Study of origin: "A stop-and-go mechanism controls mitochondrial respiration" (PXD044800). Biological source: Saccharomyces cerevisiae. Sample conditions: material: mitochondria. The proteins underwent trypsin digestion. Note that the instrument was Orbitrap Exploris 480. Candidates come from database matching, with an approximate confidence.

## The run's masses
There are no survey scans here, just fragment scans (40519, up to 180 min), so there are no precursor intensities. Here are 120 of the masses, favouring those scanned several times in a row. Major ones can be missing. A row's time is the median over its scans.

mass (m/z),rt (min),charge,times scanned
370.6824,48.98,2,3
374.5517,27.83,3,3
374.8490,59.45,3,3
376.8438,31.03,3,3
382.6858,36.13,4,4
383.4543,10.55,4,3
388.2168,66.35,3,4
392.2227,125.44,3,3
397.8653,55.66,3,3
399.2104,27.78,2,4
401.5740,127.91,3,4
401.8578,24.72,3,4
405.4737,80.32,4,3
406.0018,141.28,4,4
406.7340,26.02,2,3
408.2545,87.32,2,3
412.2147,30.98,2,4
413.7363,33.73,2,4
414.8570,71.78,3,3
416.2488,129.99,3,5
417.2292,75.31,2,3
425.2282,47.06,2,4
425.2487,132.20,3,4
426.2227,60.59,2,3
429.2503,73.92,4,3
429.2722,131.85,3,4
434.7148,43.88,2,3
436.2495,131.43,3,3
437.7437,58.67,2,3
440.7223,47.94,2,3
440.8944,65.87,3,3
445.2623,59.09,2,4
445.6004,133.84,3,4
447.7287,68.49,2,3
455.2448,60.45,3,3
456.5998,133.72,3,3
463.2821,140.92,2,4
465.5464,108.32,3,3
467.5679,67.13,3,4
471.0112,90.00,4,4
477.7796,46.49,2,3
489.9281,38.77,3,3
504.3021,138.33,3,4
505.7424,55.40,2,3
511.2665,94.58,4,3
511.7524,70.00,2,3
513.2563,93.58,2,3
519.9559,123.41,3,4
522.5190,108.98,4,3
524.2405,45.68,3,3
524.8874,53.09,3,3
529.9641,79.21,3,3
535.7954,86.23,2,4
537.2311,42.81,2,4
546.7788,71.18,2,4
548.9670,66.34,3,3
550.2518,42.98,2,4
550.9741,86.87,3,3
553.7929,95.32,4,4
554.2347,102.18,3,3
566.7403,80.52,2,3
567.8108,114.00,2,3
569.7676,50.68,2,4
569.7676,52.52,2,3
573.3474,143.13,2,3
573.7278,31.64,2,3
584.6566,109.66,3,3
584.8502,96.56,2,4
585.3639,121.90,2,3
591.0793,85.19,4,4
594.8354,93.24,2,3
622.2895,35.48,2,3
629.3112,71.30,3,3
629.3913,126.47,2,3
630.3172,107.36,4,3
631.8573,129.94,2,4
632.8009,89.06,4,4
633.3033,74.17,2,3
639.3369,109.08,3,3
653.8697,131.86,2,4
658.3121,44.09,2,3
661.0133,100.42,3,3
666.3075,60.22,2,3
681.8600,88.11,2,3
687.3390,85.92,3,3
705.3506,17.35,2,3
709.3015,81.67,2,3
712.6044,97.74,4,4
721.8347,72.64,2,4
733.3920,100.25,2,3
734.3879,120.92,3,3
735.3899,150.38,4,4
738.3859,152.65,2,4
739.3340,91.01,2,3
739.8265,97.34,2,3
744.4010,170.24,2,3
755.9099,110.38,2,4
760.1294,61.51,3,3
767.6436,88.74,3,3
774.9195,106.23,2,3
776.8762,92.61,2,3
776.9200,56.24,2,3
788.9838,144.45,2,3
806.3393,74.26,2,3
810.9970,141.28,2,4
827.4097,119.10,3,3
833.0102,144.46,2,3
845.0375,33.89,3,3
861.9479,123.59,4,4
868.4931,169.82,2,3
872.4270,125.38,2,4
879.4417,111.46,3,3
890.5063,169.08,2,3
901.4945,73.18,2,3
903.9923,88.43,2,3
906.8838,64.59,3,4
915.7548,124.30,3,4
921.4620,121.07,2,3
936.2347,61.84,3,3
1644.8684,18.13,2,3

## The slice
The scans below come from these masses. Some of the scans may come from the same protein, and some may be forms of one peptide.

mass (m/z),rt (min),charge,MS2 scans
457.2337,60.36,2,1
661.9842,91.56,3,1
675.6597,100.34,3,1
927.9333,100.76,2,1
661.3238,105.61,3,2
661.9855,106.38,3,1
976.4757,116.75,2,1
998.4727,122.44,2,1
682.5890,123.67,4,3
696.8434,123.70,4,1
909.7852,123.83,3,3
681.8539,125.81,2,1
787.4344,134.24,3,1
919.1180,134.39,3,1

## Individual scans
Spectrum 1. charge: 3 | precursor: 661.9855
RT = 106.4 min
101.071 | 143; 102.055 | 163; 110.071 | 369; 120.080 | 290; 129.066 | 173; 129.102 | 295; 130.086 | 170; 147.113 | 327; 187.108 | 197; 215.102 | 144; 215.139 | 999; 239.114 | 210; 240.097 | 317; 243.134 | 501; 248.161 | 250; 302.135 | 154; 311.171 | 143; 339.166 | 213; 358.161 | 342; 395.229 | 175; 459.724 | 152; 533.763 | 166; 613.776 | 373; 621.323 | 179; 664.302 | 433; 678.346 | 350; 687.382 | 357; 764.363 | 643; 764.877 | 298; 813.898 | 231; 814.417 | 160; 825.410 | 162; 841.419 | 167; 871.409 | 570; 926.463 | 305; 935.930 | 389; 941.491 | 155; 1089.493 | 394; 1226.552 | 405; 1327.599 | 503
Leading candidate: LEDVSITHM[Dioxidation]TFGPEFTK
Match confidence: 90%
Peak labels: 102.055 [imm E]; 110.071 [imm H]; 120.080 [imm F]; 129.102 [y1-H2O]; 130.086 [y1-NH3]; 147.113 [y1]; 187.108 [internal VS]; 215.102 [internal DV]; 215.139 [a2]; 239.114 [internal TH]; 243.134 [b2]; 248.161 [y2]; 302.135 [internal DVS]; 358.161 [b3]; 395.229 [y3]; 613.776 [y10++]; 621.323 [y5]; 664.302 [y11++]; 678.346 [y6]; 764.363 [y13++]; 813.898 [y14++]; 825.410 [y7]; 871.409 [y15++]; 926.463 [y8]; 935.930 [y16++]; 1089.493 [y9]; 1226.552 [y10]; 1327.599 [y11]

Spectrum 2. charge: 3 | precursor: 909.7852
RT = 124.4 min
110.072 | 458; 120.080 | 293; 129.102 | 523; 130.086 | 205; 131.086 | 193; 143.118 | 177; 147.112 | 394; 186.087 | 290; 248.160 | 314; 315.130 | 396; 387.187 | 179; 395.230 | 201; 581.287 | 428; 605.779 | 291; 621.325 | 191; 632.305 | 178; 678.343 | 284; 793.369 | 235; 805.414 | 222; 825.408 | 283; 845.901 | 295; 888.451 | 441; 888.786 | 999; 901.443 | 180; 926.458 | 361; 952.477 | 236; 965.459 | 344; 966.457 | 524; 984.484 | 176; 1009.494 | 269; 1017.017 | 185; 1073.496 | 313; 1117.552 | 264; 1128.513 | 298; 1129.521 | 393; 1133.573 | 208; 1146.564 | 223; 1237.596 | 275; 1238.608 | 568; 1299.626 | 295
Compared with scan 1, the neutral mass is about 743.40 Da heavier. Shared peaks include that scan's y1, y2, y3, y5, y6, y7 and y8.
Leading candidate: ANEFGIKLEDVSITHM[Oxidation]TFGPEFTK
Match confidence: 99%
Peak labels: 110.072 [imm H]; 120.080 [imm F]; 129.102 [y1-H2O]; 130.086 [y1-NH3]; 147.112 [y1]; 186.087 [b2]; 248.160 [y2]; 315.130 [b3]; 395.230 [y3]; 605.779 [y10++]; 621.325 [y5]; 632.305 [b6]; 678.343 [y6]; 825.408 [y7]; 888.451 [p-CH4SO+++]; 888.786 [p-CH4SO+++ isotope]; 901.443 [b16++]; 926.458 [y8]; 952.477 [y17-CH4SO++]; 984.484 [y17++]; 1009.494 [y9-CH4SO]; 1073.496 [y9]; 1117.552 [b10]; 1133.573 [y20++]; 1146.564 [y10-CH4SO]

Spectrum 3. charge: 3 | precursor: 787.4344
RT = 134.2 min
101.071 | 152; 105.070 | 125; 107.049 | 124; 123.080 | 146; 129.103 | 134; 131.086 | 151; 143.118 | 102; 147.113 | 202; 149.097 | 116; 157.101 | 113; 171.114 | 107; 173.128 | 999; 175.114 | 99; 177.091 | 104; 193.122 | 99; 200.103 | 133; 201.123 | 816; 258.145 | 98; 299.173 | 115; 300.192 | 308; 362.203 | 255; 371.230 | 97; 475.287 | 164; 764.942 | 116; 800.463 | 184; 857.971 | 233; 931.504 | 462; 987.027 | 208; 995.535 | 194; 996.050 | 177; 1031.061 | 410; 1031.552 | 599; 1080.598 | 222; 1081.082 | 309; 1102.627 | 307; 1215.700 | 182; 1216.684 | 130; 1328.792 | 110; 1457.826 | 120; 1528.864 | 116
Leading candidate: SIVAQFDAAELITQREIISQK
Match confidence: 99%
Peak labels: 101.071 [imm Q]; 129.103 [y1-H2O]; 143.118 [internal VA-CO]; 147.113 [y1]; 171.114 [internal VA]; 173.128 [a2]; 200.103 [internal AQ]; 201.123 [b2]; 258.145 [y2-NH3]; 299.173 [internal VAQ]; 300.192 [b3]; 362.203 [y3]; 371.230 [b4]; 475.287 [y4]; 764.942 [y13++]; 800.463 [y14++]; 857.971 [y15++]; 931.504 [y16++]; 987.027 [y17-NH3++]; 995.535 [y17++]; 1031.061 [y18++]; 1080.598 [y19++]; 1102.627 [y9]; 1215.700 [y10]; 1328.792 [y11]; 1457.826 [y12]; 1528.864 [y13]

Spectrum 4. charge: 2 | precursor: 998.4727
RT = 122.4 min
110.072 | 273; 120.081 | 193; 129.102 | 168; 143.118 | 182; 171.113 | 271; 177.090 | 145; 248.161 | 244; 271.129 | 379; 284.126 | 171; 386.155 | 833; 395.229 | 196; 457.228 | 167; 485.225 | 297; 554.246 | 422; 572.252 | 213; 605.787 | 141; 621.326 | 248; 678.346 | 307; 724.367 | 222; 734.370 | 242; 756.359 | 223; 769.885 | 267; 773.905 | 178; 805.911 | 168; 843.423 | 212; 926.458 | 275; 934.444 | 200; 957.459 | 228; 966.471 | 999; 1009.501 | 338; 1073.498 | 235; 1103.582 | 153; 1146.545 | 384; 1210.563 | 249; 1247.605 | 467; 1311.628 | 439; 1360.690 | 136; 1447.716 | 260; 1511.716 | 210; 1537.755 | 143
Against scan 2, the neutral mass is about 731.40 Da lighter. The peaks in common include that scan's y2, y3, y5, y6, y8, y9 and y10++. Moved by the same mass: that scan's b10 to 386.155 (b3 here).
Leading candidate: [Formyl]-LEDVSITHM[Oxidation]TFGPEFTK
Match confidence: 85%
Also possible: another sequence or form, 15%
Peak labels: 110.072 [imm H]; 120.081 [imm F]; 129.102 [y1-H2O]; 248.161 [y2]; 271.129 [b2]; 284.126 [internal GPE]; 386.155 [b3]; 395.229 [y3]; 457.228 [a4]; 485.225 [b4]; 554.246 [b5-H2O]; 572.252 [b5]; 605.787 [y10++]; 621.326 [y5]; 678.346 [y6]; 724.367 [y13-CH4SO++]; 756.359 [y13++]; 773.905 [y14-CH4SO++]; 805.911 [y14++]; 926.458 [y8]; 966.471 [p-CH4SO++]; 1009.501 [y9-CH4SO]; 1073.498 [y9]; 1210.563 [y10]; 1247.605 [y11-CH4SO]; 1311.628 [y11]; 1360.690 [y12-CH4SO]; 1447.716 [y13-CH4SO]; 1511.716 [y13]

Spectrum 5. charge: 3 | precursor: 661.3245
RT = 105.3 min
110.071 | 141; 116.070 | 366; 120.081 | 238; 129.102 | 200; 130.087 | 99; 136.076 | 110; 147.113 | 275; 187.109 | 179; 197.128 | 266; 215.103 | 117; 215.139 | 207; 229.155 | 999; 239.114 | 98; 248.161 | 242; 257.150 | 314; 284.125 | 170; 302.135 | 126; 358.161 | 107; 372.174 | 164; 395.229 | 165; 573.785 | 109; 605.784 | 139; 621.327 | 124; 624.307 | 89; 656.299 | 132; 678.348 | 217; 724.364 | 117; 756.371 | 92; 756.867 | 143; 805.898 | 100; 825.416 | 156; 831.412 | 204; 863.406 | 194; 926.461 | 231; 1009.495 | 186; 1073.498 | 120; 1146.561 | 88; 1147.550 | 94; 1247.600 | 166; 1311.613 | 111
Against scan 4, the neutral mass is about 13.98 Da lighter. The peaks in common include that scan's y5, y6, y8, y9, y10++, y11, y13++ and y14++. Shifted by that mass: scan 4's b2 to 257.150, b3 to 372.174.
Leading candidate: LE[Methyl]DVSITHM[Oxidation]TFGPEFTK
Match confidence: 85%
Also possible: another sequence or form, 15%
Peak labels: 110.071 [imm H]; 116.070 [y2-NH3++]; 120.081 [imm F]; 129.102 [y1-H2O]; 130.087 [y1-NH3]; 147.113 [y1]; 187.109 [internal VS]; 197.128 [internal IT-H2O]; 215.103 [internal DV]; 215.139 [internal IT]; 229.155 [a2]; 239.114 [internal TH]; 248.161 [y2]; 257.150 [b2]; 284.125 [internal GPE]; 302.135 [internal DVS]; 358.161 [internal E[Methyl]DV]; 372.174 [b3]; 395.229 [y3]; 573.785 [y10-CH4SO++]; 605.784 [y10++]; 621.327 [y5]; 624.307 [y11-CH4SO++]; 656.299 [y11++]; 678.348 [y6]; 724.364 [y13-CH4SO++]; 756.371 [y13++]; 756.867 [y13++ isotope]; 805.898 [y14++]; 825.416 [y7]; 831.412 [y15-CH4SO++]; 863.406 [y15++]; 926.461 [y8]; 1009.495 [y9-CH4SO]; 1073.498 [y9]; 1146.561 [y10-CH4SO]; 1247.600 [y11-CH4SO]; 1311.613 [y11]

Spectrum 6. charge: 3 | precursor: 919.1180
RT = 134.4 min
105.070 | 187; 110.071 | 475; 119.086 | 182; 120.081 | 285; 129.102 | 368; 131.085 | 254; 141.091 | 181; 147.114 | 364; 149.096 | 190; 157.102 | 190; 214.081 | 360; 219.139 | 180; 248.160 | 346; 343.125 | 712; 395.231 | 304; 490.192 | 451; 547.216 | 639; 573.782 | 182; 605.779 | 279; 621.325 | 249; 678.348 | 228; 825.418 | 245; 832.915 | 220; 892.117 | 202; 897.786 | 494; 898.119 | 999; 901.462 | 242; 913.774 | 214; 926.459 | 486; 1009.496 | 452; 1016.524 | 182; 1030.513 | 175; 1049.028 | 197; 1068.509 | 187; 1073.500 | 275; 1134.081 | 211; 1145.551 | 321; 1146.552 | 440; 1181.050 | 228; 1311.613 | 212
Compared with scan 2, this peptide measures about 28.00 Da heavier. The peaks in common include scan 2's y2, y3, y5, y6, y7, y8, y9 and y10++. Moved by the same mass: scan 2's b2 to 214.081, b3 to 343.125, b10 to 1145.551.
Leading candidate: [Formyl]-ANEFGIKLEDVSITHM[Oxidation]TFGPEFTK
Match confidence: 90%
Peak labels: 110.071 [imm H]; 120.081 [imm F]; 129.102 [y1-H2O]; 147.114 [y1]; 214.081 [b2]; 248.160 [y2]; 343.125 [b3]; 395.231 [y3]; 490.192 [b4]; 547.216 [b5]; 573.782 [y10-CH4SO++]; 605.779 [y10++]; 621.325 [y5]; 678.348 [y6]; 825.418 [y7]; 832.915 [b15-H2O++]; 897.786 [p-CH4SO+++]; 898.119 [p-CH4SO+++ isotope]; 901.462 [b8]; 926.459 [y8]; 1009.496 [y9-CH4SO]; 1030.513 [b9]; 1073.500 [y9]; 1145.551 [b10]; 1146.552 [y10-CH4SO]; 1181.050 [b21++]; 1311.613 [y11]

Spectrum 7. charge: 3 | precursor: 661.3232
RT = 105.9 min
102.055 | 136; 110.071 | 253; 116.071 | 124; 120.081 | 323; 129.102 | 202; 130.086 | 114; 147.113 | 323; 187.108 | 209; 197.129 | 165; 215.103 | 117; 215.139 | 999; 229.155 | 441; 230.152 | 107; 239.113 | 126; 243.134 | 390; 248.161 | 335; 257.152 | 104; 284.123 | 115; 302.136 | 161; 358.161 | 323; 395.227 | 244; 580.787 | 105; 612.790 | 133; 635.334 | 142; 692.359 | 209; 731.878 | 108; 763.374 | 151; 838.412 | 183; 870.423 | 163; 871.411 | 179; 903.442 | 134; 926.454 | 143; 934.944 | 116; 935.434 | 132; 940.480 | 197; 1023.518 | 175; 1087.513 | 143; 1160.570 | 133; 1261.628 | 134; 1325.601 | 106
Same precursor as scan 5. A modification may sit on another residue here, which would move the fragments between the two sites. Recurring here: that scan's y1, y2 and y3.
Leading candidate: LEDVSITHM[Oxidation]TFGPE[Methyl]FTK
Match confidence: 85%
Also possible: another sequence or form, 15%
Peak labels: 102.055 [imm E]; 110.071 [imm H]; 116.071 [y2-NH3++]; 120.081 [imm F]; 129.102 [y1-H2O]; 130.086 [y1-NH3]; 147.113 [y1]; 187.108 [internal VS]; 215.103 [internal DV]; 215.139 [a2]; 230.152 [y2-H2O]; 239.113 [internal TH]; 243.134 [b2]; 248.161 [y2]; 284.123 [internal DVS-H2O]; 302.136 [internal DVS]; 358.161 [b3]; 395.227 [y3]; 580.787 [y10-CH4SO++]; 612.790 [y10++]; 635.334 [y5]; 692.359 [y6]; 763.374 [y13++]; 870.423 [y15++]; 934.944 [y16++]; 940.480 [y8]; 1023.518 [y9-CH4SO]; 1087.513 [y9]; 1160.570 [y10-CH4SO]; 1261.628 [y11-CH4SO]; 1325.601 [y11]

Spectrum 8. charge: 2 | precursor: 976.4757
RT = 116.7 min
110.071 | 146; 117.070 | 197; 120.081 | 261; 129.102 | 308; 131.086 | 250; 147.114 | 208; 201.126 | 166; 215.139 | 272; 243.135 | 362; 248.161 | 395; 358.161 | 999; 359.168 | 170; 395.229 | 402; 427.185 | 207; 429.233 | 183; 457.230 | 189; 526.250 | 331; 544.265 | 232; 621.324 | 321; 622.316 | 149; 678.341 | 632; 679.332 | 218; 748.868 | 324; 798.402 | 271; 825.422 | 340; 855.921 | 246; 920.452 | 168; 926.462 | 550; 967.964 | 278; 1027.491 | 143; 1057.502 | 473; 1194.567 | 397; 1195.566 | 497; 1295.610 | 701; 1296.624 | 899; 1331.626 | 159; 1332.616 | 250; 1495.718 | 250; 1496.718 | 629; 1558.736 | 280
Relative to scan 1, the neutral mass is about 32.00 Da lighter. Shared peaks include that scan's b3, y1, y2, y3, y5, y6, y7 and y8. Shifted by that mass: that scan's y9 to 1057.502, y10 to 1194.567, y11 to 1295.610.
Leading candidate: LEDVSITHMTFGPEFTK
Match confidence: 99%
Peak labels: 110.071 [imm H]; 120.081 [imm F]; 129.102 [y1-H2O]; 147.114 [y1]; 201.126 [internal SI]; 215.139 [a2]; 243.135 [b2]; 248.161 [y2]; 358.161 [b3]; 395.229 [y3]; 429.233 [a4]; 457.230 [b4]; 526.250 [b5-H2O]; 544.265 [b5]; 621.324 [y5]; 678.341 [y6]; 825.422 [y7]; 926.462 [y8]; 967.964 [p-NH3++]; 1057.502 [y9]; 1194.567 [y10]; 1195.566 [y10 isotope]; 1295.610 [y11]; 1296.624 [y11 isotope]; 1331.626 [b12]; 1495.718 [y13]

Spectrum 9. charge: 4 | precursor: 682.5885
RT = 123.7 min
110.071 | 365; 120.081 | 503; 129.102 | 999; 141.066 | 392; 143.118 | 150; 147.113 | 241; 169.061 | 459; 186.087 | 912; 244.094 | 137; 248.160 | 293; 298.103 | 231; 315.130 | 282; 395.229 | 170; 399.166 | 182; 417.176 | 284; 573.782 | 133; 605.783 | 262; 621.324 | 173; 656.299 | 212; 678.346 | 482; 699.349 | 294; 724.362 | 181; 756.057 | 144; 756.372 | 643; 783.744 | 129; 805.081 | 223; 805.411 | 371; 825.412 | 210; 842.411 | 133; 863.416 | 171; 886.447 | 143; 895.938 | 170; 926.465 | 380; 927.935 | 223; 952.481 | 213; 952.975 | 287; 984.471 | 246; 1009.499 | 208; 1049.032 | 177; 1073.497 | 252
Same neutral mass as scan 2, at another charge. Shared peaks include scan 2's y3, y5, y6, y7, y8, y9, y10++ and y17++.
Leading candidate: ANEFGIKLEDVSITHM[Oxidation]TFGPEFTK
Match confidence: 99%
Peak labels: 110.071 [imm H]; 120.081 [imm F]; 129.102 [y1-H2O]; 147.113 [y1]; 169.061 [b2-NH3]; 186.087 [b2]; 244.094 [internal NE]; 248.160 [y2]; 298.103 [b3-NH3]; 315.130 [b3]; 395.229 [y3]; 573.782 [y10-CH4SO++]; 605.783 [y10++]; 621.324 [y5]; 656.299 [y11++]; 678.346 [y6]; 699.349 [y18+++]; 724.362 [y13-CH4SO++]; 756.057 [y20+++]; 756.372 [y13++]; 805.081 [y21+++]; 805.411 [y21+++ isotope]; 825.412 [y7]; 863.416 [y15++]; 895.938 [y16-CH4SO++]; 926.465 [y8]; 927.935 [y16++]; 952.481 [y17-CH4SO++]; 952.975 [y17-CH4SO++ isotope]; 984.471 [y17++]; 1009.499 [y9-CH4SO]; 1073.497 [y9]

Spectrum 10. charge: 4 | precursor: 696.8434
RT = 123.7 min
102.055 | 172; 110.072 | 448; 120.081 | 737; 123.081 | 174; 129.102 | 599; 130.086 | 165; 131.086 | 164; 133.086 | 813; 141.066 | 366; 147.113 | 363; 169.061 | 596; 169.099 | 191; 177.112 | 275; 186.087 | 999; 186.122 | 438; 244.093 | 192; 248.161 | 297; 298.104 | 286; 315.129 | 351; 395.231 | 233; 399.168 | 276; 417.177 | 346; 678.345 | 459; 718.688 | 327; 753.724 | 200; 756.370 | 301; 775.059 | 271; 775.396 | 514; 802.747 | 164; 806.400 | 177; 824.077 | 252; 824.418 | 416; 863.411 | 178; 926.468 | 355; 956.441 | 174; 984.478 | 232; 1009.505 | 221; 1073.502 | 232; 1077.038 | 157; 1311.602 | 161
Compared with scan 2, this peptide measures about 57.01 Da heavier. Shared peaks include that scan's b3, y1, y2, y3, y6, y8, y9 and y17++.
Leading candidate: ANEFGIK[Carbamidomethyl]LEDVSITHM[Oxidation]TFGPEFTK
Match confidence: 55%
Also possible: ANEFGIKLE[Carbamidomethyl]DVSITHM[Oxidation]TFGPEFTK, 15%; another sequence or form, 30%
The fragments leave the site open.
Peak labels (first sequence): 102.055 [imm E]; 110.072 [imm H]; 120.081 [imm F]; 129.102 [y1-H2O]; 130.086 [y1-NH3]; 147.113 [y1]; 169.061 [b2-NH3]; 186.087 [b2]; 244.093 [internal NE]; 248.161 [y2]; 298.104 [b3-NH3]; 315.129 [b3]; 395.231 [y3]; 678.345 [y6]; 756.370 [y13++]; 775.059 [y20+++]; 775.396 [y20+++ isotope]; 824.077 [y21+++]; 824.418 [y21+++ isotope]; 863.411 [y15++]; 926.468 [y8]; 984.478 [y17++]; 1009.505 [y9-CH4SO]; 1073.502 [y9]; 1077.038 [y18++]; 1311.602 [y11]

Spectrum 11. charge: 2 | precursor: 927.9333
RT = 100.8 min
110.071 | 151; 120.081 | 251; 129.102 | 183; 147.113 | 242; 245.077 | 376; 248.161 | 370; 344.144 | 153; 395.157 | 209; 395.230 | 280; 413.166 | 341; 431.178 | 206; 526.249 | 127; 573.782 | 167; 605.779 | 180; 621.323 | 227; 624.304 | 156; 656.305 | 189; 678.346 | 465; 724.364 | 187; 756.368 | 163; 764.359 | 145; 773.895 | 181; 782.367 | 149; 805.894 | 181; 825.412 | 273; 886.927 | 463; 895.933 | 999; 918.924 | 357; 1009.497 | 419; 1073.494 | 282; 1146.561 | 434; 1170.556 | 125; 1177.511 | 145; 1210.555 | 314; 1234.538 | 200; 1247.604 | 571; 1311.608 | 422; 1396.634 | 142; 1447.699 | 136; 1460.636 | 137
Compared with scan 9, this peptide measures about 872.47 Da lighter. Recurring here: scan 9's y3, y5, y6, y7, y9, y10++, y11++ and y13++.
Leading candidate: EDVSITHM[Oxidation]TFGPEFTK
Match confidence: 99%
Peak labels: 110.071 [imm H]; 120.081 [imm F]; 129.102 [y1-H2O]; 147.113 [y1]; 245.077 [b2]; 248.161 [y2]; 344.144 [b3]; 395.230 [y3]; 413.166 [b4-H2O]; 431.178 [b4]; 526.249 [b5-H2O]; 573.782 [y10-CH4SO++]; 605.779 [y10++]; 621.323 [y5]; 624.304 [y11-CH4SO++]; 656.305 [y11++]; 678.346 [y6]; 724.364 [y13-CH4SO++]; 756.368 [y13++]; 764.359 [b7-H2O]; 773.895 [y14-CH4SO++]; 782.367 [b7]; 805.894 [y14++]; 825.412 [y7]; 895.933 [p-CH4SO++]; 918.924 [p-H2O++]; 1009.497 [y9-CH4SO]; 1073.494 [y9]; 1146.561 [y10-CH4SO]; 1177.511 [b10]; 1210.555 [y10]; 1234.538 [b11]; 1247.604 [y11-CH4SO]; 1311.608 [y11]; 1396.634 [b13-CH4SO]; 1460.636 [b13]

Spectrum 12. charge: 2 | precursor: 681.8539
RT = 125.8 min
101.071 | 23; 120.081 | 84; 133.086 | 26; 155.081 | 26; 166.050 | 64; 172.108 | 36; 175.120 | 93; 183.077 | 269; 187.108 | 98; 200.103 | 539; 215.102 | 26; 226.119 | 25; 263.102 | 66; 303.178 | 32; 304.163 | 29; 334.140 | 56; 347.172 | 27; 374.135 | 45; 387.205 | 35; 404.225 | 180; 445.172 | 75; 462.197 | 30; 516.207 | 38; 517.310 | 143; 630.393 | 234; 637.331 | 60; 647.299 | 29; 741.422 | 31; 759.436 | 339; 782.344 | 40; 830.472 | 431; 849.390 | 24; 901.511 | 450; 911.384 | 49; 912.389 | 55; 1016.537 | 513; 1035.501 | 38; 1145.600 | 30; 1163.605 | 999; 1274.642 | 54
Leading candidate: AQFDAAELITQR
Match confidence: 99%
Peak labels: 101.071 [imm Q]; 120.081 [imm F]; 172.108 [a2]; 175.120 [y1]; 183.077 [b2-NH3]; 200.103 [b2]; 263.102 [internal FD]; 303.178 [y2]; 334.140 [internal FDA]; 347.172 [b3]; 404.225 [y3]; 445.172 [b4-NH3]; 462.197 [b4]; 516.207 [b5-NH3]; 517.310 [y4]; 630.393 [y5]; 637.331 [y11-H2O++]; 741.422 [y6-H2O]; 759.436 [y6]; 830.472 [y7]; 901.511 [y8]; 1016.537 [y9]; 1145.600 [y10-H2O]; 1163.605 [y10]; 1274.642 [y11-NH3]

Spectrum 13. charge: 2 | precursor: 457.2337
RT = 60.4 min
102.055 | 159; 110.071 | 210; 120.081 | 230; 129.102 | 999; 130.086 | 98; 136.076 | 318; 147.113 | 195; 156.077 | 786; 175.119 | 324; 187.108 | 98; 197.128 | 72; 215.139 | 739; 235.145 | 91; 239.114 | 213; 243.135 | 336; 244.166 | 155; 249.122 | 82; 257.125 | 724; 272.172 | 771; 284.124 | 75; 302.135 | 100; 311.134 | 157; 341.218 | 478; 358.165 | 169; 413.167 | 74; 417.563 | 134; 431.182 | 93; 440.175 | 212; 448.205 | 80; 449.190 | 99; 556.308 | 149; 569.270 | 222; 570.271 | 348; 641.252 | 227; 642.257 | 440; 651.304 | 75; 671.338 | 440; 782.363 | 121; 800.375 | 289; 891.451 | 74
Against scan 8, the neutral mass is about 1038.48 Da lighter. Recurring here: scan 8's b2 and b3. Shifted by that mass: that scan's y10 to 156.077 (y1 here), y11 to 257.125 (y2 here).
Leading candidate: LEDVSITH
Match confidence: 99%
Peak labels: 102.055 [imm E]; 110.071 [imm H]; 156.077 [y1]; 215.139 [a2]; 239.114 [y2-H2O]; 243.135 [b2]; 257.125 [y2]; 284.124 [internal DVS-H2O]; 302.135 [internal DVS]; 358.165 [b3]; 556.308 [y5]; 671.338 [y6]; 782.363 [y7-H2O]; 800.375 [y7]

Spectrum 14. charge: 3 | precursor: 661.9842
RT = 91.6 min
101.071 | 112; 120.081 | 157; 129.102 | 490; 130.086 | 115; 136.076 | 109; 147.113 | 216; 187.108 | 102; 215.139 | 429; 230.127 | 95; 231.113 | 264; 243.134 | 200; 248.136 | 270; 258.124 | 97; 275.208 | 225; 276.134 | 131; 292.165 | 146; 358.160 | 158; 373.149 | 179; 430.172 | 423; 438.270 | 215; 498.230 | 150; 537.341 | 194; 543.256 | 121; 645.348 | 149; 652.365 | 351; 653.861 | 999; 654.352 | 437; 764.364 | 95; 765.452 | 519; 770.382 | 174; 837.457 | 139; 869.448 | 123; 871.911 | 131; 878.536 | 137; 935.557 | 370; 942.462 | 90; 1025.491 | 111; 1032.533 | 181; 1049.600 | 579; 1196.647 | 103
Leading candidate: LEDVSITHM[Oxidation]TFGP[Oxidation]EFTK
Match confidence: 30%
Also possible: another sequence or form, 70%
Peak labels: 120.081 [imm F]; 129.102 [y1-H2O]; 130.086 [y1-NH3]; 147.113 [y1]; 215.139 [a2]; 243.134 [b2]; 358.160 [b3]; 764.364 [y13++]; 942.462 [y8]; 1025.491 [y9-CH4SO]

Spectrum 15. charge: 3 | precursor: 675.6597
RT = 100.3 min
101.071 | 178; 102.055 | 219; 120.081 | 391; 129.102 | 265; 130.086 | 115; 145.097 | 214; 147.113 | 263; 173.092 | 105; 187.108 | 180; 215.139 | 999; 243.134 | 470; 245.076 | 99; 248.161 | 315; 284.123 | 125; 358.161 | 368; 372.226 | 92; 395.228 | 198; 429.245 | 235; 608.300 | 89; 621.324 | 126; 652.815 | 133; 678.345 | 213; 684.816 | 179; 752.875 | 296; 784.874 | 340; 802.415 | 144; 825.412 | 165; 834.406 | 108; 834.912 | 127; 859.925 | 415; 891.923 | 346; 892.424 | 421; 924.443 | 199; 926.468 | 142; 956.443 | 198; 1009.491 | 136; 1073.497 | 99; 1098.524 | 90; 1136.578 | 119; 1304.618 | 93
Compared with scan 4, this peptide measures about 29.03 Da heavier. Shared peaks include that scan's y2, y3, y5, y6, y8 and y9.
Leading candidate: LEDVSITH[Carbamidomethyl]M[Oxidation]TFGPEFTK
Match confidence: 75%
Also possible: another sequence or form, 25%
Peak labels: 102.055 [imm E]; 120.081 [imm F]; 129.102 [y1-H2O]; 130.086 [y1-NH3]; 147.113 [y1]; 187.108 [internal VS]; 215.139 [a2]; 243.134 [b2]; 245.076 [internal ED]; 248.161 [y2]; 284.123 [internal GPE]; 358.161 [b3]; 395.228 [y3]; 621.324 [y5]; 652.815 [y11-CH4SO++]; 678.345 [y6]; 684.816 [y11++]; 752.875 [y13-CH4SO++]; 784.874 [y13++]; 825.412 [y7]; 834.406 [y14++]; 834.912 [y14++ isotope]; 859.925 [y15-CH4SO++]; 891.923 [y15++]; 892.424 [y15++ isotope]; 924.443 [y16-CH4SO++]; 926.468 [y8]; 956.443 [y16++]; 1073.497 [y9]; 1304.618 [y11-CH4SO]

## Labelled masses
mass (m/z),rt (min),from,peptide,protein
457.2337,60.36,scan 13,LEDVSITH,PHB1
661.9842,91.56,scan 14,LEDVSITHM[Oxidation]TFGP[Oxidation]EFTK (only a guess),"PHB1, if the peptide is right"
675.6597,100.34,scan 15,LEDVSITH[Carbamidomethyl]M[Oxidation]TFGPEFTK (uncertain),"PHB1, if the peptide is right"
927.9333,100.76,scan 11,EDVSITHM[Oxidation]TFGPEFTK,PHB1
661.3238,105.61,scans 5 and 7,LE[Methyl]DVSITHM[Oxidation]TFGPEFTK,PHB1
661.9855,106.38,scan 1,LEDVSITHM[Dioxidation]TFGPEFTK,PHB1
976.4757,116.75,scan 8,LEDVSITHMTFGPEFTK,PHB1
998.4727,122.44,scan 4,[Formyl]-LEDVSITHM[Oxidation]TFGPEFTK,PHB1
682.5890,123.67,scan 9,ANEFGIKLEDVSITHM[Oxidation]TFGPEFTK,PHB1
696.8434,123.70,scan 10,ANEFGIK[Carbamidomethyl]LEDVSITHM[Oxidation]TFGPEFTK (uncertain),"PHB1, if the peptide is right"
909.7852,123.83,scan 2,ANEFGIKLEDVSITHM[Oxidation]TFGPEFTK,PHB1
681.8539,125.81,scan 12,AQFDAAELITQR,PHB1
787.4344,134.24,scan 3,SIVAQFDAAELITQREIISQK,PHB1
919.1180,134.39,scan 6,[Formyl]-ANEFGIKLEDVSITHM[Oxidation]TFGPEFTK,PHB1

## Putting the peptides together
- Scans 1, 2, 3, 4, 5, 6, 7, 8, 9, 11, 12 and 13: 6 peptides of Prohibitin-1 (PHB1, P40961). These scans cover residues 131-151 and 160-183 of its 287 residues. Scans 10, 14 and 15 may belong here too.